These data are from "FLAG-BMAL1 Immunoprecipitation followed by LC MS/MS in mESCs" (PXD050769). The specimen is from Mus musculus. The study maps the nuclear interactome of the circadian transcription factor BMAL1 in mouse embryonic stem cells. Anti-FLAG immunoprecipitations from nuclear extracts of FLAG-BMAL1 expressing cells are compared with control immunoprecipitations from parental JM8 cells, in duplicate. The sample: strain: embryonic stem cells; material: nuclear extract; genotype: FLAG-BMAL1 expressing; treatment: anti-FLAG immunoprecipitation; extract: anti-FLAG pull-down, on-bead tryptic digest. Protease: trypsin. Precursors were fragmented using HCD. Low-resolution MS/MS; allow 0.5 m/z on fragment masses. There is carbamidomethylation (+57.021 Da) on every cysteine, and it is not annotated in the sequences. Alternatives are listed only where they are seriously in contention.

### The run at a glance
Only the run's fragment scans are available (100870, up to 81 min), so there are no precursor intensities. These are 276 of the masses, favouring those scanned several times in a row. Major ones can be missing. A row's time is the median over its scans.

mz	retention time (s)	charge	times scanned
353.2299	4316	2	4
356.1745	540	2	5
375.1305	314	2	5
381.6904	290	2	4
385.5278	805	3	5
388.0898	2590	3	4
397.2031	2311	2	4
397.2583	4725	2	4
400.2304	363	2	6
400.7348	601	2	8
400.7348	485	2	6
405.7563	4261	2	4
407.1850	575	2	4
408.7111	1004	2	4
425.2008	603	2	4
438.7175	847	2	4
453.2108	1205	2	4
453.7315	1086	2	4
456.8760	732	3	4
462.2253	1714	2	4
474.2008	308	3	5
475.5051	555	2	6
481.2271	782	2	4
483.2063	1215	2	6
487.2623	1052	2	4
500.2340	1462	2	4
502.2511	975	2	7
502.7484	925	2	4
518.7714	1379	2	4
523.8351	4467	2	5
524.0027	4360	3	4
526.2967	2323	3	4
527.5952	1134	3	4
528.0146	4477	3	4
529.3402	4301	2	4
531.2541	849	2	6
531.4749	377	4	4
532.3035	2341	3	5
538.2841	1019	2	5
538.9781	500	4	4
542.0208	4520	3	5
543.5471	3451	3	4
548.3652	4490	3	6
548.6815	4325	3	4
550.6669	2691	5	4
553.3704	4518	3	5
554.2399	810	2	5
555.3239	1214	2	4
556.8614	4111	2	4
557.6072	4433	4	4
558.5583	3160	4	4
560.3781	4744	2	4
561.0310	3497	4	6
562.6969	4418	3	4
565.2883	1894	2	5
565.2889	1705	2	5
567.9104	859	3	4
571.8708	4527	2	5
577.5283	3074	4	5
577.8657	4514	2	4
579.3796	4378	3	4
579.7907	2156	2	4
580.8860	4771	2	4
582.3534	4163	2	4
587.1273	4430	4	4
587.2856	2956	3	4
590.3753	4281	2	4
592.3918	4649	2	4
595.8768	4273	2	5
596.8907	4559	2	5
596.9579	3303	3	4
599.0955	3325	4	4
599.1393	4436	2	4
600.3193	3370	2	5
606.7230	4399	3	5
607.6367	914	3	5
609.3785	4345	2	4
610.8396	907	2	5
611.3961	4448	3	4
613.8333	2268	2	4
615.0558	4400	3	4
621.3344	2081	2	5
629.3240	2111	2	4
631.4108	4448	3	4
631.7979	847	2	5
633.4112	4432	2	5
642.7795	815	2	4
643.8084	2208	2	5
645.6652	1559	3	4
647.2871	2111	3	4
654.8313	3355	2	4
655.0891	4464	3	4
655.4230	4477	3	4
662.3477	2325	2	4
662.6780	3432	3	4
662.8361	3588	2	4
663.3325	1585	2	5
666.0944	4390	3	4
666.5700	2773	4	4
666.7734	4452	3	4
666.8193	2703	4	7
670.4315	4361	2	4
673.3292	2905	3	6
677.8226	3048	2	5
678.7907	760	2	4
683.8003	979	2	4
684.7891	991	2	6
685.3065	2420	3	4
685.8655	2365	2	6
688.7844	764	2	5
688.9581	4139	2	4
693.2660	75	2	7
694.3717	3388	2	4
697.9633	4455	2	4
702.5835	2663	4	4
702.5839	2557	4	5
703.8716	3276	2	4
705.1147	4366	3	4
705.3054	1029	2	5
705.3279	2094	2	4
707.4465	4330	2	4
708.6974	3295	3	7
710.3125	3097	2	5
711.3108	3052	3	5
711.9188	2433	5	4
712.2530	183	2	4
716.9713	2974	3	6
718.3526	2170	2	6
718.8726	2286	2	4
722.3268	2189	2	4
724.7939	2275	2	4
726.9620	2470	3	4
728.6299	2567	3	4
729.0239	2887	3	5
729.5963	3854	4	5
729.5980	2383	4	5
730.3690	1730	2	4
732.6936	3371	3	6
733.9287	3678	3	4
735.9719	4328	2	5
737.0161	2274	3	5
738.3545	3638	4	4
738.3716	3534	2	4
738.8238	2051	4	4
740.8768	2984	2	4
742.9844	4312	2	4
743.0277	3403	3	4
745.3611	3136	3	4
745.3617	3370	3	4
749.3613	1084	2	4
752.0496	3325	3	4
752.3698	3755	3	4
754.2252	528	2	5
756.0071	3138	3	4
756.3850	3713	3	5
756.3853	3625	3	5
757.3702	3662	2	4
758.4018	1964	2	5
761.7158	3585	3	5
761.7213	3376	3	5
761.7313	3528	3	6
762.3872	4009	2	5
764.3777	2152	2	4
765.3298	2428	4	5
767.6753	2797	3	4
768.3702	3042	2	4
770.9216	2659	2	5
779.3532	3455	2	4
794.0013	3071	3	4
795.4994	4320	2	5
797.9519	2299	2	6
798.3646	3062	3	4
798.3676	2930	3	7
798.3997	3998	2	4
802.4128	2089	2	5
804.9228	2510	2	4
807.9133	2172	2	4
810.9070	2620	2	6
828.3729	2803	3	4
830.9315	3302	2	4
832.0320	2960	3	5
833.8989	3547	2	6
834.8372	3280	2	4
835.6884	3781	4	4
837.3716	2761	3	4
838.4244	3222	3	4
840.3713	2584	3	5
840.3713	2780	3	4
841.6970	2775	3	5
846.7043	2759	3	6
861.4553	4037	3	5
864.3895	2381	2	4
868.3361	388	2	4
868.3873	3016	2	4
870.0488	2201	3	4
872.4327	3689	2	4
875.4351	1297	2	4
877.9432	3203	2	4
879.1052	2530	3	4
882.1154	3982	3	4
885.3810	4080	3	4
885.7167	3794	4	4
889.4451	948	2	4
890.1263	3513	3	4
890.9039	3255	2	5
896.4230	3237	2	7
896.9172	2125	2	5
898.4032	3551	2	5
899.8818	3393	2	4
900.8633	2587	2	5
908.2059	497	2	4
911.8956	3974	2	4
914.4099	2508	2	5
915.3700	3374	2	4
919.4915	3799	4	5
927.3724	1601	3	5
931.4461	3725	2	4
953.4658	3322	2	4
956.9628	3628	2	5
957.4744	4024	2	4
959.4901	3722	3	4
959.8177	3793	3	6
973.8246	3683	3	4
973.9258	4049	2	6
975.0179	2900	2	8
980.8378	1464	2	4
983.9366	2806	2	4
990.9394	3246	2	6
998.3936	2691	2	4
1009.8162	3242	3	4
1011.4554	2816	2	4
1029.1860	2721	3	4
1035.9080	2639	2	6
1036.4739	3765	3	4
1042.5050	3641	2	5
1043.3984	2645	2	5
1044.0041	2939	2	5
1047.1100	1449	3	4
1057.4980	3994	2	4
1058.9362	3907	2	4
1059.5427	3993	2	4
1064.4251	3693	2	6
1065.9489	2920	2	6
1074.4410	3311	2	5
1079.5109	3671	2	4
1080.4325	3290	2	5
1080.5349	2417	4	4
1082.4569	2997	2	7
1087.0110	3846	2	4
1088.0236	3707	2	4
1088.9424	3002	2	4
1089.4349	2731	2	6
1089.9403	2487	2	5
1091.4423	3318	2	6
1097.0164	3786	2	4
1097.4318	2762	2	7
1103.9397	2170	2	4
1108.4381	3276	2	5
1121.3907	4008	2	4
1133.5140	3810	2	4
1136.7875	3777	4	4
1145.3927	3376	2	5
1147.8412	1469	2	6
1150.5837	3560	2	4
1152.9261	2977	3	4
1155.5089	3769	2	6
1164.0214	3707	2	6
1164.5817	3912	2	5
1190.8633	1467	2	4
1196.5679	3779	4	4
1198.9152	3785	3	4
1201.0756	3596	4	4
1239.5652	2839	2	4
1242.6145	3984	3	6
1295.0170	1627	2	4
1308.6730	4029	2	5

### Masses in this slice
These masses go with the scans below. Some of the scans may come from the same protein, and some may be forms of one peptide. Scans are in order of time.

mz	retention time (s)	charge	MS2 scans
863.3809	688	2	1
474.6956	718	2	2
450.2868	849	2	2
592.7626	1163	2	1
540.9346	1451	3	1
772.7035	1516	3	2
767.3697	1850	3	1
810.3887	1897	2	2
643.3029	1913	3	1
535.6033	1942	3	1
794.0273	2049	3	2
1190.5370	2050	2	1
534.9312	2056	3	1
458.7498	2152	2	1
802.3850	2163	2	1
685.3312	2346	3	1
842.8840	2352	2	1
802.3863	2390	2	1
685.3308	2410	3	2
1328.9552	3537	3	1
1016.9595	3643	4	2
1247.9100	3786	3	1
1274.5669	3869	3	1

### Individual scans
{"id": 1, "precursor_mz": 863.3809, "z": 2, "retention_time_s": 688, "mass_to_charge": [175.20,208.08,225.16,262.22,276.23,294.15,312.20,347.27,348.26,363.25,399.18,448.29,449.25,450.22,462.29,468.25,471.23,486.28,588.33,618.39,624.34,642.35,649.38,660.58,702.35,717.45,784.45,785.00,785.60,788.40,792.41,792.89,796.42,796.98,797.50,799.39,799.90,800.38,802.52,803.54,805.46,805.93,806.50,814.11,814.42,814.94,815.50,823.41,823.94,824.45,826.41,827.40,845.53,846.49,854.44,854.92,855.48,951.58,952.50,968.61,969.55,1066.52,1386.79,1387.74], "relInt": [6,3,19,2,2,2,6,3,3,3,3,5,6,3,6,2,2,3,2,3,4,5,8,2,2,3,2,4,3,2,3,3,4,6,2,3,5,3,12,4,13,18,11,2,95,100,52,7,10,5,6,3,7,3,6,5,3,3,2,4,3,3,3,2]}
Labelled peaks: {"y1 +R": 175.20, "y2 +S": 262.22, "y3 +T": 363.25, "y4 +V": 462.29, "y5 +R": 618.39, "y7 +PS": 802.52, "y9 +PS(+79.97)": 1066.52, "b2 +SH": 225.16, "b3 +S": 312.20, "b4 +S": 399.18, "b5 +S": 486.28, "y7-H2O": 784.45, "y8-H2O": 951.58, "y9-H3PO4": 968.61, "b3-H2O": 294.15, "b5-H2O": 468.25, "b7-H2O": 642.35, "b9-H3PO4": 826.41, "precursor-H3PO4^2": 814.42, "precursor-H2O^2": 854.44, "y7 isotope": 803.54, "b9-H3PO4 isotope": 827.40}
Top candidate: SHSSSSSPS(+79.97)PSRVTSR (good, 85%); else SHSSSSSPSPS(+79.97)RVTSR (speculative, 5%)
The site of the modification is ambiguous.
Source protein: Serine/arginine repetitive matrix protein 2 (Srrm2, Q8BTI8)

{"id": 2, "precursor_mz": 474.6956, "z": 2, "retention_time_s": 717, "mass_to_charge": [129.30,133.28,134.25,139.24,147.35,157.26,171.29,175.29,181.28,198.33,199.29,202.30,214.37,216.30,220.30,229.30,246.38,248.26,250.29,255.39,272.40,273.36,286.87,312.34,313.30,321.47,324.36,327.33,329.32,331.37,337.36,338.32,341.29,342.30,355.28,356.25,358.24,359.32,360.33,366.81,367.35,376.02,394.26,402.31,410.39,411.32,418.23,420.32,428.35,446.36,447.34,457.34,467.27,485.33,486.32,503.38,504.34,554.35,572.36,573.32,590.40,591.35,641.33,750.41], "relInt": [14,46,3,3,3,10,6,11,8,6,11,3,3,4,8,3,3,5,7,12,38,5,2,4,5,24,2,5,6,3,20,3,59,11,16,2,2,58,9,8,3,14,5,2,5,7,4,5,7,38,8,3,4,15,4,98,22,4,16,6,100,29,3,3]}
Labelled peaks: {"y1 +R": 175.29, "y2 +P": 272.40, "y7^2": 376.02, "b2 +(-17.03)-QS": 199.29, "y1-H2O": 157.26, "y2-NH3": 255.39, "b2-H2O": 181.28, "b3-H2O": 341.29, "b5-H2O": 485.33, "b6-H2O": 572.36, "a2": 171.29, "a3": 331.37, "b3 or y3": 359.32, "y4 or b4": 446.36, "y5 or b5": 503.38, "y6 or b6": 590.40}
Top candidate: (-17.03)-QSCSGSSPR (firm, 99%)
Source protein: Serine/arginine repetitive matrix protein 2 (Srrm2, Q8BTI8)

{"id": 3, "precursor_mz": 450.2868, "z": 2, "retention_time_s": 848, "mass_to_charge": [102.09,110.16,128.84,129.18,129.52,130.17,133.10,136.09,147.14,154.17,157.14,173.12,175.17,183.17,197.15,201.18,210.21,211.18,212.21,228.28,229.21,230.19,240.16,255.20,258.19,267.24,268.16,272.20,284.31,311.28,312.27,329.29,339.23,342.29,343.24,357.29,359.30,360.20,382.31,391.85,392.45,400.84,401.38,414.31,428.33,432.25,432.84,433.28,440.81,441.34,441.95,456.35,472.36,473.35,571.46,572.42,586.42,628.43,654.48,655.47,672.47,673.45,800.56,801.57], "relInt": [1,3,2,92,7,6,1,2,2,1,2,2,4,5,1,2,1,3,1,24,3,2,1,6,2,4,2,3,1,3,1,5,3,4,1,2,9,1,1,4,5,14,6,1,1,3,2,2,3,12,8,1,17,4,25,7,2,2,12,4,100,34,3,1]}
Labelled peaks: {"y1 +R": 175.17, "y2 +P": 272.20, "y3 +S": 359.30, "y4 +I": 472.36, "y5 +V": 571.46, "y6 +T": 672.47, "y7 +K": 800.56, "y7^2": 400.84, "b2 +VK": 228.28, "b3 +T": 329.29, "b6 +VIS": 628.43, "y2-NH3": 255.20, "y3-NH3": 342.29, "y6-H2O": 654.48, "b2-NH3": 211.18, "b3-H2O": 311.28, "precursor-H2O^2": 441.34, "y3 isotope": 360.20, "y4 isotope": 473.35, "y5 isotope": 572.42, "y6 isotope": 673.45, "y7 isotope": 801.57}
Top candidate: VKTVISPR (firm, 99%)
Source protein: Serine/arginine repetitive matrix protein 2 (Srrm2, Q8BTI8)

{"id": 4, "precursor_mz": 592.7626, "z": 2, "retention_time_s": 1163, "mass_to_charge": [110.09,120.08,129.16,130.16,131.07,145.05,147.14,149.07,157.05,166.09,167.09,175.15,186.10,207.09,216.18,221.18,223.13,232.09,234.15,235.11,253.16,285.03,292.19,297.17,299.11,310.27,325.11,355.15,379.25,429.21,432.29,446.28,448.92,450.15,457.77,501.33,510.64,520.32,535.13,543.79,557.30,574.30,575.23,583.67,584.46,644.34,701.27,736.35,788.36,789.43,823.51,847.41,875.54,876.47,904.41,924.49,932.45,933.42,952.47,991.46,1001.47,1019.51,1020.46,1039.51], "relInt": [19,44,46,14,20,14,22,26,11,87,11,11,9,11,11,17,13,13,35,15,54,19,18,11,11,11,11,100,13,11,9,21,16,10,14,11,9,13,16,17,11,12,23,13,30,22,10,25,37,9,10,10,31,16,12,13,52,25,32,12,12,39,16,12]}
Labelled peaks: {"y1 +F": 166.09, "y2 +S": 253.16, "y3 +G": 310.27, "b4": 446.28, "b6 +PT": 644.34, "b7 +G": 701.27, "b8 +S": 788.36, "b9 +S": 875.54, "b10 +G": 932.45, "b11 +S": 1019.51, "y3-H2O": 292.19, "y4-H2O": 379.25, "b4-NH3": 429.21, "b11-H2O": 1001.47, "a2": 216.18, "a9": 847.41, "a10": 904.41, "a11": 991.46, "precursor-H2O^2": 583.67, "imm(F)": 120.08, "b8 isotope": 789.43, "b9 isotope": 876.47, "b10 isotope": 933.42, "b11 isotope": 1020.46}
Top candidate: SRDSPTGSSGSF (firm, 99%)
Source protein: Serine/arginine repetitive matrix protein 2 (Srrm2, Q8BTI8)

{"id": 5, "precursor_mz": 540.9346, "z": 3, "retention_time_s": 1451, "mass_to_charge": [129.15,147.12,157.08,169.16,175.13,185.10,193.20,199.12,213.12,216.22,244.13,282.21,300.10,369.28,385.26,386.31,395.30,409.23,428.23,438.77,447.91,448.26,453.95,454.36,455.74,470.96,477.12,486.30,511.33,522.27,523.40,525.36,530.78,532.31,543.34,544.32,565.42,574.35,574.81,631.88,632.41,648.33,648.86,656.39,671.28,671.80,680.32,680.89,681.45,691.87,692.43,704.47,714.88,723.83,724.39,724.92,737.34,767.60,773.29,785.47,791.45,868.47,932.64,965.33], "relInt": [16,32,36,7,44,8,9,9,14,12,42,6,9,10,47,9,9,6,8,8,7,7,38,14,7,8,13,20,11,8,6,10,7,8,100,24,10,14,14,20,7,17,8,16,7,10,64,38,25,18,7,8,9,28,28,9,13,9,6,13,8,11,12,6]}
Labelled peaks: {"y3 +PLR": 385.26, "y3^2": 193.20, "y4 +T": 486.30, "y5 +G": 543.34, "y6 +L": 656.39, "y7 +E": 785.47, "y8 +M(+15.99)": 932.64, "y10^2 +SK": 574.35, "y11^2 +D": 631.88, "y12^2 +P": 680.32, "y12^3": 453.95, "y14^2 +SS": 767.60, "b9": 965.33, "y5-H2O": 525.36, "y10-H2O^2": 565.42, "a2": 147.12, "y1-H2O or b2-H2O": 157.08, "y1 or b2": 175.13, "b3-H2O or y4^2": 244.13, "b14-H2O^2 or y13-H2O^2": 714.88, "y13^2 or b14^2": 723.83, "y3 isotope": 386.31, "y5 isotope": 544.32}
Top candidate: SSSPDSKM(+15.99)ELGTPLR (firm, 99%)
Source protein: Serine/arginine repetitive matrix protein 2 (Srrm2, Q8BTI8)

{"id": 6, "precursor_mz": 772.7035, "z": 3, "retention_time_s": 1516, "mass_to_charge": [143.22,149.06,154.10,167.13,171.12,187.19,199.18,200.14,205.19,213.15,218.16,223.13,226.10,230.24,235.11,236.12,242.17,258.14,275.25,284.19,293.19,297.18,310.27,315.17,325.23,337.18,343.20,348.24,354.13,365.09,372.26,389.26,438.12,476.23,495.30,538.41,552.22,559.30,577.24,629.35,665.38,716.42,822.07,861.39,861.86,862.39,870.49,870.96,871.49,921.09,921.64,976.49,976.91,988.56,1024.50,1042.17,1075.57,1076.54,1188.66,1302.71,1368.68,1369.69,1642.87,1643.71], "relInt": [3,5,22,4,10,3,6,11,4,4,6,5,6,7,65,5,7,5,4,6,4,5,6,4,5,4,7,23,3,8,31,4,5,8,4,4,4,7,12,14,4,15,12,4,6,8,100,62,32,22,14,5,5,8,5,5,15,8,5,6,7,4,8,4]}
Labelled peaks: {"y2 +QK": 275.25, "y3 +P": 372.26, "y5 +PC": 629.35, "y5^2": 315.17, "y6 +S": 716.42, "y9 +GSK": 988.56, "y10 +S": 1075.57, "y10^2": 538.41, "y11 +L": 1188.66, "y12 +N": 1302.71, "y15 +PDQ": 1642.87, "y15^2": 822.07, "y16^2 +P": 870.49, "y17^2 +T": 921.09, "b2 +SM(+15.99)": 235.11, "b3 +L": 348.24, "b4 +Q": 476.23, "b5 +T": 577.24, "y2-NH3": 258.14, "b5-H2O": 559.30, "b13-NH3": 1368.68, "y10 isotope": 1076.54, "b13-NH3 isotope": 1369.69, "y15 isotope": 1643.71}
Top candidate: SM(+15.99)LQTPPDQNLSGSKSPCPQK (firm, 99%)
Source protein: Serine/arginine repetitive matrix protein 2 (Srrm2, Q8BTI8)

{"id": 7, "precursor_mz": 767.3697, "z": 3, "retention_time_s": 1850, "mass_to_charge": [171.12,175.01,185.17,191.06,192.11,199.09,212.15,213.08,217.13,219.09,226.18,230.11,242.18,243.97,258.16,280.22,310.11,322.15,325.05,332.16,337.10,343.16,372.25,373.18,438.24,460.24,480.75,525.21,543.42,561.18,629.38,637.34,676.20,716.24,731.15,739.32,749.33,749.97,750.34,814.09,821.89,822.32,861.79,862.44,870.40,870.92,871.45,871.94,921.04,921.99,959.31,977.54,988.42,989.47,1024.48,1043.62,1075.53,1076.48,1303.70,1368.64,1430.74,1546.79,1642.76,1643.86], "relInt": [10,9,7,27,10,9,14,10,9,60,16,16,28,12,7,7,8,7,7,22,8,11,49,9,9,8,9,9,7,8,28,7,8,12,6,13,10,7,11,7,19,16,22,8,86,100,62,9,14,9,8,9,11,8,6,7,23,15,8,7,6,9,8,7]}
Against scan 6, this peptide measures about 16.00 Da lighter. Shared peaks include that scan's y3, y5, y9, y10, y15, y15^2 and y17^2. Shifted by that mass: scan 6's b2 to 219.09, b3 to 332.16, b4 to 460.24, b5 to 561.18.
Labelled peaks: {"y3 +PQK": 372.25, "y5 +PC": 629.38, "y9": 988.42, "y10 +S": 1075.53, "y13 +QNL": 1430.74, "y15 +PD": 1642.76, "y15^2": 821.89, "y17^2 +TP": 921.04, "b2 +SM": 219.09, "b3 +L": 332.16, "b4 +Q": 460.24, "b5 +T": 561.18, "y2-NH3": 258.16, "a2": 191.06, "y6 or y13^2": 716.24, "b8 or y16^2": 870.40, "y3 isotope": 373.18, "y9 isotope": 989.47, "y10 isotope": 1076.48, "y15 isotope": 1643.86}
Top candidate: SMLQTPPDQNLSGSKSPCPQK (firm, 99%)
Source protein: Serine/arginine repetitive matrix protein 2 (Srrm2, Q8BTI8)

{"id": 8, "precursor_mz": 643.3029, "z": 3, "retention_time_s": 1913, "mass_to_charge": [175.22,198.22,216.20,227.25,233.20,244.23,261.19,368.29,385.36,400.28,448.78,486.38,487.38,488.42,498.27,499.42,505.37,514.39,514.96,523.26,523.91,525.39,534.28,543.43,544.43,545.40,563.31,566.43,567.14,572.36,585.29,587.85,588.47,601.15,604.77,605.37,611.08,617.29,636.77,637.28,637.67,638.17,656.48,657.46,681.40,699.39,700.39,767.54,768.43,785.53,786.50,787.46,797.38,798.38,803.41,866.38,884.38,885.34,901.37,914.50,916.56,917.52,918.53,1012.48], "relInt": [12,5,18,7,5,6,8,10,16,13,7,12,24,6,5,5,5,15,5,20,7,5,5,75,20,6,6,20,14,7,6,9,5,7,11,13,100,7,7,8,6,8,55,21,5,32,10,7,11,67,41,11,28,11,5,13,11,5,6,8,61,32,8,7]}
Labelled peaks: {"y1 +R": 175.22, "y3 +PL": 385.36, "y4 +T": 486.38, "y5 +G": 543.43, "y6 +L": 656.48, "y7 +E": 785.53, "y8 +M": 916.56, "y10^2 +SK": 566.43, "b4": 498.27, "b5 +S": 585.29, "b7 +PD": 797.38, "b8 +S": 884.38, "b9 +K": 1012.48, "b10^2 +M": 572.36, "y3-NH3": 368.29, "y5-H2O": 525.39, "y7-H2O": 767.54, "y7-NH3": 768.43, "b2-NH3": 227.25, "b4-H3PO4": 400.28, "b5-H3PO4": 487.38, "b7-H3PO4": 699.39, "b8-H2O": 866.38, "b9-H3PO4": 914.50, "b10-H2O^2": 563.31, "b11-H3PO4^2": 587.85, "a2": 216.20, "b10-H3PO4^2 or y9^2": 523.26, "precursor-H3PO4^3": 611.08, "b5-H3PO4 isotope": 488.42, "y5 isotope": 544.43, "y6 isotope": 657.46, "b7-H3PO4 isotope": 700.39, "y7 isotope": 786.50, "b7 isotope": 798.38, "b8 isotope": 885.34, "y8 isotope": 917.52}
Top candidate: SRS(+79.97)SSPDSKMELGTPLR (speculative, 35%); else SRSSS(+79.97)PDSKMELGTPLR (speculative, 35%); else SRSS(+79.97)SPDSKMELGTPLR (speculative, 20%)
The site of the modification is ambiguous.
Source protein: Serine/arginine repetitive matrix protein 2 (Srrm2, Q8BTI8)

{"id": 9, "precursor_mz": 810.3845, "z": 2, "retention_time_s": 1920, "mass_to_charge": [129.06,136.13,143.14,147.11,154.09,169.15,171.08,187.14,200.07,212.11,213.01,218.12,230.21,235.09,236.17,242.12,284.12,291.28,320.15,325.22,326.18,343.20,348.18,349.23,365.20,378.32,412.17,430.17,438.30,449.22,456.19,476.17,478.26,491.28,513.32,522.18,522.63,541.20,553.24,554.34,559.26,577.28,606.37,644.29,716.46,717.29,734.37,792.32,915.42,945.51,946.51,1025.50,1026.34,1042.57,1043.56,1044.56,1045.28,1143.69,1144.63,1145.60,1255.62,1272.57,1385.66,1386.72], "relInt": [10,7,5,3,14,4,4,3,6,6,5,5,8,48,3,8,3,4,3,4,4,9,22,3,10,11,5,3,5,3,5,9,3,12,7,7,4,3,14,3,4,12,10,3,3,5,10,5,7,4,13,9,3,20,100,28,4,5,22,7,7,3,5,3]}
Compared with scan 6, this peptide measures about 696.33 Da lighter. Recurring here: that scan's b2, b3, b4 and b5. Moved by the same mass: scan 6's y12 to 606.37 (y6 here), y15 to 946.51 (y9 here).
Labelled peaks: {"y1 +K": 147.11, "y3 +GS": 291.28, "y4 +S": 378.32, "y5 +L": 491.28, "y6 +N(+0.98)": 606.37, "y7 +Q": 734.37, "y9 +PD": 946.51, "y10 +P": 1043.56, "y11 +T": 1144.63, "y12 +Q": 1272.57, "y13 +L": 1385.66, "b2 +SM(+15.99)": 235.09, "b3 +L": 348.18, "b4 +Q": 476.17, "b5 +T": 577.28, "y1-H2O": 129.06, "y7-H2O": 716.46, "y7-NH3": 717.29, "y10-H2O": 1025.50, "y12-NH3": 1255.62, "b5-H2O": 559.26, "a3": 320.15, "y10-H2O isotope": 1026.34, "y10 isotope": 1044.56, "y11 isotope": 1145.60}
Top candidate: SM(+15.99)LQTPPDQN(+0.98)LSGSK (firm, 98%)
Source protein: Serine/arginine repetitive matrix protein 2 (Srrm2, Q8BTI8)

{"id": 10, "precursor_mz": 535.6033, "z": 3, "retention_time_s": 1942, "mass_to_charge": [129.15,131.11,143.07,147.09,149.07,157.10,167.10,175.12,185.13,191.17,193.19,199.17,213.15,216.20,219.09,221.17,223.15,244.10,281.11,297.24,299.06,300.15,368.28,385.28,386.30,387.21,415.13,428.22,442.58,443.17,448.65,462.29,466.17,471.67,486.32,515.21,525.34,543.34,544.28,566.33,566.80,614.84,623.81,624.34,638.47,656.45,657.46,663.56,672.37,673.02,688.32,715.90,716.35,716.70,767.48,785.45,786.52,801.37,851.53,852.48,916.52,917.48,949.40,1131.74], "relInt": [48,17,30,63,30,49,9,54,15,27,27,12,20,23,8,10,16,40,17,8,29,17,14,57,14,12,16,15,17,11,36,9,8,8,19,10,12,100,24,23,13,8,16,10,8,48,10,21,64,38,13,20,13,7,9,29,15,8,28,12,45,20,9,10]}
Relative to scan 5, this peptide measures about 15.99 Da lighter. Shared peaks include scan 5's y3, y3^2, y4, y5, y6 and y7. Shifted by that mass, divided by the ion's charge: scan 5's b9 to 949.40, y8 to 916.52, y10^2 to 566.33, y11^2 to 623.81, y12^2 to 672.37.
Labelled peaks: {"y3 +PLR": 385.28, "y3^2": 193.19, "y4 +T": 486.32, "y5 +G": 543.34, "y6 +L": 656.45, "y7 +E": 785.45, "y8 +M": 916.52, "y10 +SK": 1131.74, "y10^2": 566.33, "y11^2 +D": 623.81, "y12^2 +P": 672.37, "y12^3": 448.65, "b9": 949.40, "y3-NH3": 368.28, "y5-H2O": 525.34, "y7-H2O": 767.48, "y11-H2O^2": 614.84, "y12-H2O^2": 663.56, "b3-H2O": 244.10, "b9-H2O^2": 466.17, "a2": 147.09, "y1-H2O or b2-H2O": 157.10, "y1 or b2": 175.12, "y13^2 or b14^2": 715.90, "y3 isotope": 386.30, "y5 isotope": 544.28, "y6 isotope": 657.46, "y7 isotope": 786.52, "y8 isotope": 917.48}
Top candidate: SSSPDSKMELGTPLR (firm, 99%)
Source protein: Serine/arginine repetitive matrix protein 2 (Srrm2, Q8BTI8)

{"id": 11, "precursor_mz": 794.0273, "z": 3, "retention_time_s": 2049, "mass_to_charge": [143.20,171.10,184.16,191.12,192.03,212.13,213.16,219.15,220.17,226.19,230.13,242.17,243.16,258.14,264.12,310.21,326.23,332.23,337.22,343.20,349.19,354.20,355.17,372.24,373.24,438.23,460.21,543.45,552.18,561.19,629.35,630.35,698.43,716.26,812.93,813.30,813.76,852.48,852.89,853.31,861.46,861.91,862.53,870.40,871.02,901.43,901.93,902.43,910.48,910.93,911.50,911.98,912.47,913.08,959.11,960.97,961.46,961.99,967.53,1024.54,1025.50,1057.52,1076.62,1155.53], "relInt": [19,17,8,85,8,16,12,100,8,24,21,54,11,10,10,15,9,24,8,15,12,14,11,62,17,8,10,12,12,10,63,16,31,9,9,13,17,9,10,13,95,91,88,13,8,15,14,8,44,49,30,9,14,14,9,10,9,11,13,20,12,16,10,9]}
Relative to scan 7, this peptide measures about 79.97 Da heavier. Recurring here: that scan's b2, b3, b4, b5, y3 and y5. Moved by the same mass, divided by the ion's charge: scan 7's y10 to 1155.53, y15^2 to 861.91, y17^2 to 960.97.
Labelled peaks: {"y3 +PQK": 372.24, "y5 +PC": 629.35, "y10": 1155.53, "y14^2": 813.76, "y15^2 +P": 861.91, "y16^2 +P": 910.48, "y17^2 +T": 960.97, "b2 +SM": 219.15, "b3 +L": 332.23, "b4 +Q": 460.21, "b5 +T": 561.19, "b8 +PPD": 870.40, "y2-NH3": 258.14, "y3-H2O": 354.20, "y6-H3PO4": 698.43, "y10-H3PO4": 1057.52, "b8-H2O": 852.48, "a2": 191.12, "y3 isotope": 373.24, "y5 isotope": 630.35}
Top candidate: SMLQTPPDQNLSGSKS(+79.97)PCPQK (tentative, 60%); else SMLQTPPDQNLSGS(+79.97)KSPCPQK (speculative, 25%); else SMLQTPPDQNLS(+79.97)GSKSPCPQK (speculative, 10%)
The site of the modification is ambiguous.
Source protein: Serine/arginine repetitive matrix protein 2 (Srrm2, Q8BTI8)

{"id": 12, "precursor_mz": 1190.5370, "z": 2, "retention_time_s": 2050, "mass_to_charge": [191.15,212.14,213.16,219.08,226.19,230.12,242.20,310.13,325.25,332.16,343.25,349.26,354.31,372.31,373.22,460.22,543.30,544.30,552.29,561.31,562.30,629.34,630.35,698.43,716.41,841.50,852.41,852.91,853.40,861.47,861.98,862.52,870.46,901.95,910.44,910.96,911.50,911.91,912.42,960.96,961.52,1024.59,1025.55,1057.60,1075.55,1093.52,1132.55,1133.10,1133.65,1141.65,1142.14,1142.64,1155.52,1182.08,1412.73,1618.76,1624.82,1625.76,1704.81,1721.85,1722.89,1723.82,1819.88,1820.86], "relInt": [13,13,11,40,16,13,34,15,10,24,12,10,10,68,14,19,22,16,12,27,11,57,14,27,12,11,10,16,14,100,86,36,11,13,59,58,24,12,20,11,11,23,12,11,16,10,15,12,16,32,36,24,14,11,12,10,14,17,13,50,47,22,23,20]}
Labelled peaks: {"y3 +PQK": 372.31, "y5 +PC": 629.34, "y10": 1155.52, "y14": 1625.76, "y15^2 +P": 861.98, "y16 +P": 1819.88, "y16^2": 910.44, "y17^2 +T": 960.96, "b2 +SM": 219.08, "b3 +L": 332.16, "b4 +Q": 460.22, "b5 +T": 561.31, "b8 +PPD": 870.46, "y3-H2O": 354.31, "y6-H3PO4": 698.43, "y10-H3PO4": 1057.60, "y13-H3PO4": 1412.73, "y15-H3PO4": 1624.82, "y15-H2O": 1704.81, "y15-H2O^2": 852.91, "y16-H3PO4": 1721.85, "y16-H3PO4^2": 861.47, "b5-H2O": 543.30, "b8-H2O": 852.41, "b8-NH3": 853.40, "a2": 191.15, "precursor-H3PO4^2": 1141.65, "y3 isotope": 373.22, "b5 isotope": 562.30, "y16 isotope": 1820.86}
Top candidate: SMLQTPPDQNLSGSKS(+79.97)PCPQK (tentative, 45%); else SMLQTPPDQNLSGS(+79.97)KSPCPQK (tentative, 40%); else SMLQTPPDQNLS(+79.97)GSKSPCPQK (speculative, 10%)
The site of the modification is ambiguous.
Source protein: Serine/arginine repetitive matrix protein 2 (Srrm2, Q8BTI8)

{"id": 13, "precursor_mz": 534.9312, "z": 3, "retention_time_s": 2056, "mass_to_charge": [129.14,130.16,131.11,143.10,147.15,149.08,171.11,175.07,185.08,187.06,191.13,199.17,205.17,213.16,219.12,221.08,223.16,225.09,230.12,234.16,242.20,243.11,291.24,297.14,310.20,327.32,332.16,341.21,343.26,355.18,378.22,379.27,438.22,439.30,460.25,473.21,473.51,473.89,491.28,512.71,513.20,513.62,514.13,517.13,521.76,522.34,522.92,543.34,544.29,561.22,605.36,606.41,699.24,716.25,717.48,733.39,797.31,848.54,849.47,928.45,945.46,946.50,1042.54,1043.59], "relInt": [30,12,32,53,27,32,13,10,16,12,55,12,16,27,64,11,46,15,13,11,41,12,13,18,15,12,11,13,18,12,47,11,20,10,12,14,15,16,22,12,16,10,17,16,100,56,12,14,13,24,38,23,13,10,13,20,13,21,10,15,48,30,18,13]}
Against scan 7, this peptide measures about 697.32 Da lighter. The peaks in common include that scan's b2, b3, b4 and b5. Moved by the same mass, divided by the ion's charge: scan 7's y9 to 291.24 (y3 here), y10 to 378.22 (y4 here), y13 to 733.39 (y7 here), y15 to 945.46 (y9 here), y15^2 to 473.51 (y9^2 here).
Labelled peaks: {"y1 +K": 147.15, "y2 +S": 234.16, "y3 +G": 291.24, "y4 +S": 378.22, "y5 +L": 491.28, "y6 +N": 605.36, "y7 +Q": 733.39, "y8 +D": 848.54, "y9 +P": 945.46, "y9^2": 473.51, "y10 +P": 1042.54, "y10^2": 521.76, "b2 +SM": 219.12, "b3 +L": 332.16, "b4 +Q": 460.25, "b5 +T": 561.22, "y1-H2O": 129.14, "y9-NH3": 928.45, "a2": 191.13, "y4 isotope": 379.27, "y8 isotope": 849.47, "y9 isotope": 946.50, "y10 isotope": 1043.59}
Top candidate: SMLQTPPDQNLSGSK (firm, 99%)
Source protein: Serine/arginine repetitive matrix protein 2 (Srrm2, Q8BTI8)

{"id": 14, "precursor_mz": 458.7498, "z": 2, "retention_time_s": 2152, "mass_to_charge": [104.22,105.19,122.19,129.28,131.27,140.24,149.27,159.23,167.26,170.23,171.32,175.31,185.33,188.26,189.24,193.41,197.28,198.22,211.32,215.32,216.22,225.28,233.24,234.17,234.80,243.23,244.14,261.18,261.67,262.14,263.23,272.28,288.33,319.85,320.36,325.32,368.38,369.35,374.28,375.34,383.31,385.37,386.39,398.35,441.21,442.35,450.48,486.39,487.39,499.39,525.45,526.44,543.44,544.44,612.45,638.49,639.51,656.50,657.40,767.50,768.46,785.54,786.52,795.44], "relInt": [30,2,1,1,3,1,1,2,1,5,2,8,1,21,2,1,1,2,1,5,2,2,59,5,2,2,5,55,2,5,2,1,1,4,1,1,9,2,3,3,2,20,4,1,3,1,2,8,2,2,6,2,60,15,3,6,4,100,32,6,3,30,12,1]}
Relative to scan 10, the neutral mass is about 688.30 Da lighter. Shared peaks include scan 10's y3, y4, y5, y6 and y7. Moved by the same mass: scan 10's b9 to 261.18 (b2 here).
Labelled peaks: {"y1 +R": 175.31, "y3 +PL": 385.37, "y4 +T": 486.39, "y5 +G": 543.44, "y6 +L": 656.50, "y7 +E": 785.54, "b2 +ME": 261.18, "b3 +L": 374.28, "y3-NH3": 368.38, "y5-H2O": 525.45, "y6-H2O": 638.49, "y7-H2O": 767.50, "b2-H2O": 243.23, "a2": 233.24, "y3-NH3 isotope": 369.35, "y3 isotope": 386.39, "y4 isotope": 487.39, "y5 isotope": 544.44, "y6 isotope": 657.40, "y7 isotope": 786.52}
Top candidate: MELGTPLR (firm, 99%)
Source protein: Serine/arginine repetitive matrix protein 2 (Srrm2, Q8BTI8)

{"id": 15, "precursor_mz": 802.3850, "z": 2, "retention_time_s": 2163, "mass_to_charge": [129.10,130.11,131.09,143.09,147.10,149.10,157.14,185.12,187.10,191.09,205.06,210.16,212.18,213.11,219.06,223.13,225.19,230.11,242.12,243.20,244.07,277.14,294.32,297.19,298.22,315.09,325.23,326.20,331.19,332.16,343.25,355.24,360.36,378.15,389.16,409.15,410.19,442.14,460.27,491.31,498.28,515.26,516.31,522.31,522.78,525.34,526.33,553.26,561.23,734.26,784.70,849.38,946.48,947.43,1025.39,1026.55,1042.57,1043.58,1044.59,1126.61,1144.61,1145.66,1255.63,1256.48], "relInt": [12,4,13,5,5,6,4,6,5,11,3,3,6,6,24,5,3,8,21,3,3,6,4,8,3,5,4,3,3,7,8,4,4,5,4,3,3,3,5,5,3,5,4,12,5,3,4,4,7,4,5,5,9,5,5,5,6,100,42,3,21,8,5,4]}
Compared with scan 13, this peptide measures about 0.98 Da heavier. The peaks in common include scan 13's b2, b3, b4, b5, y1, y4 and y5.
Labelled peaks: {"y1 +K": 147.10, "y4 +SGS": 378.15, "y5 +L": 491.31, "y8 +DQN(+0.98)": 849.38, "y9 +P": 946.48, "y10 +P": 1043.58, "y10^2": 522.31, "y11 +T": 1144.61, "b2 +SM": 219.06, "b3 +L": 332.16, "b4 +Q": 460.27, "b5 +T": 561.23, "y1-H2O": 129.10, "y10-H2O": 1025.39, "y11-H2O": 1126.61, "y12-NH3": 1255.63, "b4-H2O": 442.14, "a2": 191.09, "y9 isotope": 947.43, "y10 isotope": 1044.59, "y11 isotope": 1145.66, "y12-NH3 isotope": 1256.48}
Top candidate: SMLQTPPDQN(+0.98)LSGSK (fair, 75%); else SMLQTPPDQ(+0.98)NLSGSK (speculative, 20%)
The site of the modification is ambiguous.
Source protein: Serine/arginine repetitive matrix protein 2 (Srrm2, Q8BTI8)

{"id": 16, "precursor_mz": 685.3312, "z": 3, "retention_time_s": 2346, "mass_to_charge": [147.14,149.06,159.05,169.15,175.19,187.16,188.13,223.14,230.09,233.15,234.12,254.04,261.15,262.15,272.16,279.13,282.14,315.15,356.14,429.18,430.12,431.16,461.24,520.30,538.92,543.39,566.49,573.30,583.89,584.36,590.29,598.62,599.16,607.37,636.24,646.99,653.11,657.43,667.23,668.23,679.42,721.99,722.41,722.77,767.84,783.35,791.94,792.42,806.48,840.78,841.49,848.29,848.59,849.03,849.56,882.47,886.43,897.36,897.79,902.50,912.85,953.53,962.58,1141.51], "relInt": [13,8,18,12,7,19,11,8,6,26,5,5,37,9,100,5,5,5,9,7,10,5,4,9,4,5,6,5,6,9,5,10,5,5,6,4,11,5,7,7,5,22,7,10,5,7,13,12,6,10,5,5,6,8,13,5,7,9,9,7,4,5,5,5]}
Labelled peaks: {"y1 +K": 147.14, "y4 +PYL": 520.30, "y5 +S": 607.37, "y13^2": 721.99, "y15^2 +GT(+79.97)": 840.78, "y16^2 +L": 897.36, "b2 +ME": 261.15, "y5-NH3": 590.29, "y15-H3PO4^2": 791.94, "y16-H3PO4^2": 848.59, "b3-H2O": 356.14, "a2": 233.15, "precursor-H3PO4^3": 653.11}
Top candidate: MELGT(+79.97)PLRHSGSTSPYLK (tentative, 60%); else MELGTPLRHSGS(+79.97)TSPYLK (speculative, 10%); else MELGTPLRHSGSTS(+79.97)PYLK (speculative, 10%); else MELGTPLRHS(+79.97)GSTSPYLK (speculative, 10%)
The site of the modification is ambiguous.
Source protein: Serine/arginine repetitive matrix protein 2 (Srrm2, Q8BTI8)

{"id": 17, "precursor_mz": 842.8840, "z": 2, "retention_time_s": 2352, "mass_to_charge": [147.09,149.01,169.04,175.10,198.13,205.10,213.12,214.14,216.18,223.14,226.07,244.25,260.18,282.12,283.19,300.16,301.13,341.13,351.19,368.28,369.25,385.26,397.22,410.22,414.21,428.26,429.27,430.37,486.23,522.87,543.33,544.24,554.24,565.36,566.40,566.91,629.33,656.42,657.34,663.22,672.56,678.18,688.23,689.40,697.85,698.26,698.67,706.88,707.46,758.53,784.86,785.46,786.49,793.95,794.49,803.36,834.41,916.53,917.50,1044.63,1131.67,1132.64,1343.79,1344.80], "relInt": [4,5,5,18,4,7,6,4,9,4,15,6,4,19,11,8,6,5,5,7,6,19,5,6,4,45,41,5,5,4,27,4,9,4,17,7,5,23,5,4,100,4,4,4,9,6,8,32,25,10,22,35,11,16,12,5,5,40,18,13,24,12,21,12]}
Against scan 10, the neutral mass is about 79.97 Da heavier. Recurring here: that scan's y4, y5, y6, y7, y8, y10, y10^2 and y12^2.
Labelled peaks: {"y3 +PLR": 385.26, "y4 +T": 486.23, "y5 +G": 543.33, "y6 +L": 656.42, "y7 +E": 785.46, "y8 +M": 916.53, "y9 +K": 1044.63, "y10 +S": 1131.67, "y10^2": 566.40, "y12 +PD": 1343.79, "y12^2": 672.56, "b5": 554.24, "y3-NH3": 368.28, "b3-H3PO4": 244.25, "b4-H3PO4": 341.13, "a2": 147.09, "b2 or y1": 175.10, "b14-H3PO4^2 or y13-H3PO4^2": 706.88, "precursor-H3PO4^2": 793.95, "y5 isotope": 544.24, "y6 isotope": 657.34, "y7 isotope": 786.49, "y8 isotope": 917.50, "y10 isotope": 1132.64, "y12 isotope": 1344.80}
Top candidate: SSS(+79.97)PDSKMELGTPLR (good, 95%)
Source protein: Serine/arginine repetitive matrix protein 2 (Srrm2, Q8BTI8)

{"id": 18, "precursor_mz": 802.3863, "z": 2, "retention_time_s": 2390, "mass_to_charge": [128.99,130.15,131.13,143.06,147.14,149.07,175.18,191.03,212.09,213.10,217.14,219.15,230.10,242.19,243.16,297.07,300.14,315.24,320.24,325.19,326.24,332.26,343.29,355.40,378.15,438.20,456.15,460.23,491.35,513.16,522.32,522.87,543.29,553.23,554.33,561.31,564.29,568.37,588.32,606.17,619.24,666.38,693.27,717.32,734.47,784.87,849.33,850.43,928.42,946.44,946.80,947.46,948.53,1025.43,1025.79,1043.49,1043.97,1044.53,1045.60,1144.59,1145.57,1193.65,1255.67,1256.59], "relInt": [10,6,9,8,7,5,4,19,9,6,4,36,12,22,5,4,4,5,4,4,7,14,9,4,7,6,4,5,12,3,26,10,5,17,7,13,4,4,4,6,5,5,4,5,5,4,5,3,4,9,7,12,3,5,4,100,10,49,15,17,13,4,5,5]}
Against scan 13, the neutral mass is about 0.99 Da heavier. The peaks in common include scan 13's b2, b3, b4, b5, y1, y4 and y5.
Labelled peaks: {"y1 +K": 147.14, "y4 +SGS": 378.15, "y5 +L": 491.35, "y7 +QN(+0.98)": 734.47, "y9 +PD": 946.44, "y10 +P": 1043.49, "y10^2": 522.32, "y11 +T": 1144.59, "b2 +SM": 219.15, "b3 +L": 332.26, "b4 +Q": 460.23, "b5 +T": 561.31, "y2-NH3": 217.14, "y6-H2O": 588.32, "y7-NH3": 717.32, "y9-H2O": 928.42, "y10-H2O": 1025.43, "y12-NH3": 1255.67, "b5-H2O": 543.29, "a2": 191.03, "y11 isotope": 1145.57}
Top candidate: SMLQTPPDQN(+0.98)LSGSK (good, 95%)
Source protein: Serine/arginine repetitive matrix protein 2 (Srrm2, Q8BTI8)

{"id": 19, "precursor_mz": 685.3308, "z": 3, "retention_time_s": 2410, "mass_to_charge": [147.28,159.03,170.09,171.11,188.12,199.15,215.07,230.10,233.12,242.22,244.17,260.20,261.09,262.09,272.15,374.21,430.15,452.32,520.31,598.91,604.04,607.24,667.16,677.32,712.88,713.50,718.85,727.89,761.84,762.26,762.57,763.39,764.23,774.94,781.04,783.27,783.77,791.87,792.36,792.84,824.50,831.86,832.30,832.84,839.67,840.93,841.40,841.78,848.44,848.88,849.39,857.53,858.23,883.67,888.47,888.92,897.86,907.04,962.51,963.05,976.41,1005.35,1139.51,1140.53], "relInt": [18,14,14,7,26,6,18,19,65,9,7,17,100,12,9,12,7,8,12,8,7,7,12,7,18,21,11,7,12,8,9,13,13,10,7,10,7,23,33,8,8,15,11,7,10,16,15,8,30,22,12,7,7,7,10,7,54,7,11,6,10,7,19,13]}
Labelled peaks: {"y1 +K": 147.28, "y2 +L": 260.20, "y4 +PY": 520.31, "y5 +S": 607.24, "y12^2": 713.50, "y13^2 +P": 761.84, "y15^2 +GT": 840.93, "b2 +ME": 261.09, "b3 +L": 374.21, "y2-H2O": 242.22, "y10-NH3": 1139.51, "y14-H3PO4^2": 763.39, "y15-H3PO4^2": 792.36, "y16-H3PO4^2": 848.44, "b14-H3PO4^2": 718.85, "a2": 233.12, "y16^3 or b16^3": 598.91, "b16^2 or y16^2": 897.86, "y10-NH3 isotope": 1140.53}
Top candidate: MELGTPLRHS(+79.97)GSTSPYLK (speculative, 30%); else MELGTPLRHSGS(+79.97)TSPYLK (speculative, 25%); else MELGTPLRHSGSTS(+79.97)PYLK (speculative, 25%); else MELGTPLRHSGST(+79.97)SPYLK (speculative, 15%)
The site of the modification is ambiguous.
Source protein: Serine/arginine repetitive matrix protein 2 (Srrm2, Q8BTI8)

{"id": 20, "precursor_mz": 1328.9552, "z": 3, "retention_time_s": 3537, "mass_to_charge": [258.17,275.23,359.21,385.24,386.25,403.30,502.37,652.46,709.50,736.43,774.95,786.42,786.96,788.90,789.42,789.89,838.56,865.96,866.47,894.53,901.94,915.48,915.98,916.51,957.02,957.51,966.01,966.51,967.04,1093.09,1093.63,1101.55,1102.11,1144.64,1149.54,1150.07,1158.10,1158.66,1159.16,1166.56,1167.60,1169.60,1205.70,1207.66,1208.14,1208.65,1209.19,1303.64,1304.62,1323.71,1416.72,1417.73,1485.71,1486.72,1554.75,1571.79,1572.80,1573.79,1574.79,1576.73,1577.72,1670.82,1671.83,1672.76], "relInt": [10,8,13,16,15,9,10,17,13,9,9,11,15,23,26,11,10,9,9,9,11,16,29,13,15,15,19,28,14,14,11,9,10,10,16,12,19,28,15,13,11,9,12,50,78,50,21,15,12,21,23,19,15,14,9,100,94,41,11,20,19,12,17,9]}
Labelled peaks: {"y2 +QK": 275.23, "y3 +Q": 403.30, "y4 +V": 502.37, "y6 +SF": 736.43, "y8 +SA": 894.53, "y14": 1571.79, "y14^2": 786.42, "y15 +V": 1670.82, "b3 +SRD": 359.21, "b12": 1166.56, "b13 +H": 1303.64, "b13^2": 652.46, "b14 +L": 1416.72, "b15 +C": 1576.73, "b15^2": 788.90, "b17^2 +PG": 865.96, "b19^2 +VT": 966.01, "b22^2 +PSS": 1101.55, "b23^2 +I": 1158.10, "b24^2 +V": 1207.66, "y2-NH3": 258.17, "y3-H2O": 385.24, "y14-NH3": 1554.75, "b19-H2O^2": 957.02, "b10-NH3 or b18^2": 915.48, "b12 isotope": 1167.60, "b13 isotope": 1304.62, "y14 isotope": 1572.80, "b15 isotope": 1577.72}
Top candidate: SRDSPTGSSGSFHLCPGVTPSSIVPGESCFSASFVQQK (good, 90%)
Source protein: Serine/arginine repetitive matrix protein 2 (Srrm2, Q8BTI8)

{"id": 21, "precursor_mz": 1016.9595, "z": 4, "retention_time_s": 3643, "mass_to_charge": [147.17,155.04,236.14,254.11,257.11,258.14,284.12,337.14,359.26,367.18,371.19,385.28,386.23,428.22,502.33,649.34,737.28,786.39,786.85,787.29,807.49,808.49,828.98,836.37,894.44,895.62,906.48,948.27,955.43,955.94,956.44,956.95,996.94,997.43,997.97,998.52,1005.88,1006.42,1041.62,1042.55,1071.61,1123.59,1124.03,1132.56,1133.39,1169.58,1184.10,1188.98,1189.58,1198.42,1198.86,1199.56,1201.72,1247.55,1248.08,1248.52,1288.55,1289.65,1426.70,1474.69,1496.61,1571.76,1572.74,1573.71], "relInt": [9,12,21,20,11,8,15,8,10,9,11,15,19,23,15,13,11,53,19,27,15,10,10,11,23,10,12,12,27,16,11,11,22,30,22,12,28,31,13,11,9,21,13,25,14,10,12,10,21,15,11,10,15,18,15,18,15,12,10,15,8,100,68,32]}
Labelled peaks: {"y1 +K": 147.17, "y4 +VQQ": 502.33, "y5 +F": 649.34, "y7 +AS": 807.49, "y8 +S": 894.44, "y9 +F": 1041.62, "y10 +C": 1201.72, "y11 +S": 1288.55, "y13 +GE": 1474.69, "y14 +P": 1571.76, "y14^2": 786.39, "b3 +SRD": 359.26, "b14": 1496.61, "b19^2": 1006.42, "y2-H2O": 257.11, "y3-H2O": 385.28, "b4-H2O": 428.22, "b19-H2O^2": 996.94, "b22-H2O^2": 1132.56, "b24-H3PO4^2": 1198.86, "b18^2 or b28^3": 955.43, "b24^2 or b25-H3PO4^2": 1247.55, "y7 isotope": 808.49, "y8 isotope": 895.62, "y9 isotope": 1042.55, "y11 isotope": 1289.65, "y14 isotope": 1572.74}
Top candidate: SRDSPTGSSGS(+79.97)FHLCPGVTPSSIVPGESCFSASFVQQK (tentative, 45%); else SRDS(+79.97)PTGSSGSFHLCPGVTPSSIVPGESCFSASFVQQK (speculative, 30%); else SRDSPTGSS(+79.97)GSFHLCPGVTPSSIVPGESCFSASFVQQK (speculative, 10%); else another sequence or form (speculative, 15%)
The site of the modification is ambiguous.
Source protein: Serine/arginine repetitive matrix protein 2 (Srrm2, Q8BTI8)

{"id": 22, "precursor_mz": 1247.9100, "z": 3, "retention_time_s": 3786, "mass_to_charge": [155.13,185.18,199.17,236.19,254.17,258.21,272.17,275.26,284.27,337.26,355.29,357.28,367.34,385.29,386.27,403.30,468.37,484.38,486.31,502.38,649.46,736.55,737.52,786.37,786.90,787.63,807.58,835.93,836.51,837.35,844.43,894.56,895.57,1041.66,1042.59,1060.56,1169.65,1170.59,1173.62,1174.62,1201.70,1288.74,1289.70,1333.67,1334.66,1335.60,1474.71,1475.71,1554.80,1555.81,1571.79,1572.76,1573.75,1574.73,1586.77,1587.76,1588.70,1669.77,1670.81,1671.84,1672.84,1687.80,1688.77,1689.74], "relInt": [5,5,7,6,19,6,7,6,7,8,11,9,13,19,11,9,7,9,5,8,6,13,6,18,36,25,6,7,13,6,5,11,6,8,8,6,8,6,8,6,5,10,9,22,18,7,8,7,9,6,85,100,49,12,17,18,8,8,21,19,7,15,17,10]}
Compared with scan 20, the neutral mass is about 243.14 Da lighter. The peaks in common include scan 20's y2, y3, y4, y6, y8, y14, y14^2 and y15. Shifted by that mass, divided by the ion's charge: that scan's b13 to 1060.56 (b11 here), b14 to 1173.62 (b12 here), b15 to 1333.67 (b13 here), b19^2 to 844.43 (b17^2 here).
Labelled peaks: {"y2 +QK": 275.26, "y3 +Q": 403.30, "y4 +V": 502.38, "y5 +F": 649.46, "y6 +S": 736.55, "y7 +A": 807.58, "y8 +S": 894.56, "y9 +F": 1041.66, "y10 +C": 1201.70, "y11 +S": 1288.74, "y13 +GE": 1474.71, "y14 +P": 1571.79, "y14^2": 786.37, "y15 +V": 1670.81, "y15^2": 835.93, "b11": 1060.56, "b12 +L": 1173.62, "b13 +C": 1333.67, "b16 +PGV": 1586.77, "b17 +T": 1687.80, "b17^2": 844.43, "y2-NH3": 258.21, "y3-H2O": 385.29, "y4-H2O": 484.38, "y14-NH3": 1554.80, "b2-H2O": 185.18, "b17-H2O": 1669.77, "a3": 272.17, "y6 isotope": 737.52, "y8 isotope": 895.57, "b12 isotope": 1174.62, "y11 isotope": 1289.70, "b13 isotope": 1334.66, "y13 isotope": 1475.71, "y14 isotope": 1572.76, "b16 isotope": 1587.76, "y15 isotope": 1671.84, "b17 isotope": 1688.77}
Top candidate: DSPTGSSGSFHLCPGVTPSSIVPGESCFSASFVQQK (firm, 99%)
Source protein: Serine/arginine repetitive matrix protein 2 (Srrm2, Q8BTI8)

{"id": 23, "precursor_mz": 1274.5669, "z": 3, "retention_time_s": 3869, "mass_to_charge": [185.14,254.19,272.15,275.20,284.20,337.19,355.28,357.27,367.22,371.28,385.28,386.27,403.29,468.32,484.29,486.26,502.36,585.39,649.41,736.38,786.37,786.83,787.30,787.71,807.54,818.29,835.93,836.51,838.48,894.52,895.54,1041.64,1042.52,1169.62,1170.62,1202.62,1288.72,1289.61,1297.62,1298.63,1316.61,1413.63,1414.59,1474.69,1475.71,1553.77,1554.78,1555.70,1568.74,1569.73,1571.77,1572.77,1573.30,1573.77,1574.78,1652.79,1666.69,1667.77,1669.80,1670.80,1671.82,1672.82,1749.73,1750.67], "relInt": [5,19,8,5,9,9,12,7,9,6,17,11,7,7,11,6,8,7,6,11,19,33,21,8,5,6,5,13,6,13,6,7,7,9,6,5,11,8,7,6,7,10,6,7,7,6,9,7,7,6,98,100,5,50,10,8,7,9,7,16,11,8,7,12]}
Compared with scan 22, the neutral mass is about 79.97 Da heavier. Shared peaks include scan 22's y7, y8, y9, y11, y13, y14, y14^2 and y15. Shifted by that mass: scan 22's b13 to 1413.63, b16 to 1666.69.
Labelled peaks: {"y2 +QK": 275.20, "y3 +Q": 403.29, "y4 +V": 502.36, "y5 +F": 649.41, "y6 +S": 736.38, "y7 +A": 807.54, "y8 +S": 894.52, "y9 +F": 1041.64, "y11 +SC": 1288.72, "y13 +GE": 1474.69, "y14 +P": 1571.77, "y14^2": 786.83, "y15 +V": 1670.80, "b13": 1413.63, "b16 +PGV": 1666.69, "y4-H2O": 484.29, "y14-H2O": 1553.77, "y14-NH3": 1554.78, "y15-H2O": 1652.79, "b2-H3PO4": 185.14, "b16-H3PO4": 1568.74, "b17-H3PO4": 1669.80, "b17-H2O": 1749.73, "b17-NH3": 1750.67, "y3-H2O or b8^2": 385.28, "y8 isotope": 895.54, "y11 isotope": 1289.61, "b13 isotope": 1414.59, "y13 isotope": 1475.71, "b16-H3PO4 isotope": 1569.73, "y14 isotope": 1572.77, "y15 isotope": 1671.82}
Top candidate: DS(+79.97)PTGSSGSFHLCPGVTPSSIVPGESCFSASFVQQK (tentative, 50%); else DSPTGSSGS(+79.97)FHLCPGVTPSSIVPGESCFSASFVQQK (speculative, 20%); else DSPTGS(+79.97)SGSFHLCPGVTPSSIVPGESCFSASFVQQK (speculative, 10%); else DSPTGSS(+79.97)GSFHLCPGVTPSSIVPGESCFSASFVQQK (speculative, 5%); else another sequence or form (speculative, 15%)
The site of the modification is ambiguous.
Source protein: Serine/arginine repetitive matrix protein 2 (Srrm2, Q8BTI8)

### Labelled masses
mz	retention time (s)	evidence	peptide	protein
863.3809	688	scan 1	SHSSSSSPS(+79.97)PSRVTSR (site uncertain)	Srrm2
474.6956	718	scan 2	(-17.03)-QSCSGSSPR	Srrm2
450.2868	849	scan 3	VKTVISPR	Srrm2
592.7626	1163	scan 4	SRDSPTGSSGSF	Srrm2
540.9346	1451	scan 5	SSSPDSKM(+15.99)ELGTPLR	Srrm2
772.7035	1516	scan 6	SM(+15.99)LQTPPDQNLSGSKSPCPQK	Srrm2
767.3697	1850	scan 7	SMLQTPPDQNLSGSKSPCPQK	Srrm2
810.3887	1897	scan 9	SM(+15.99)LQTPPDQN(+0.98)LSGSK	Srrm2
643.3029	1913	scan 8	SRS(+79.97)SSPDSKMELGTPLR (site uncertain)	Srrm2
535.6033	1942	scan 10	SSSPDSKMELGTPLR	Srrm2
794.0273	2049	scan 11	SMLQTPPDQNLSGSKS(+79.97)PCPQK (site uncertain)	Srrm2
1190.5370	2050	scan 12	SMLQTPPDQNLSGSKS(+79.97)PCPQK (site uncertain)	Srrm2
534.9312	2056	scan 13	SMLQTPPDQNLSGSK	Srrm2
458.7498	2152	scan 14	MELGTPLR	Srrm2
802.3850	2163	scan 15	SMLQTPPDQN(+0.98)LSGSK (site uncertain)	Srrm2
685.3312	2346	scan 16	MELGT(+79.97)PLRHSGSTSPYLK (site uncertain)	Srrm2
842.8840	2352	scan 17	SSS(+79.97)PDSKMELGTPLR	Srrm2
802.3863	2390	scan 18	SMLQTPPDQN(+0.98)LSGSK	Srrm2
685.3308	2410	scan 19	MELGTPLRHS(+79.97)GSTSPYLK (site uncertain)	Srrm2
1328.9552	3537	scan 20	SRDSPTGSSGSFHLCPGVTPSSIVPGESCFSASFVQQK	Srrm2
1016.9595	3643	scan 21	SRDSPTGSSGS(+79.97)FHLCPGVTPSSIVPGESCFSASFVQQK (site uncertain)	Srrm2
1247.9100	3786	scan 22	DSPTGSSGSFHLCPGVTPSSIVPGESCFSASFVQQK	Srrm2
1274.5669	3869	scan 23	DS(+79.97)PTGSSGSFHLCPGVTPSSIVPGESCFSASFVQQK (site uncertain)	Srrm2

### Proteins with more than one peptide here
- Scans 1, 2, 3, 4, 5, 6, 7, 8, 9, 10, 11, 12, 13, 14, 15, 16, 17, 18, 19, 20, 21, 22 and 23: 12 peptides of Serine/arginine repetitive matrix protein 2 (Srrm2, Q8BTI8). These scans cover residues 864-872, 893-900, 903-918 and 942-1027 of its 2703 residues.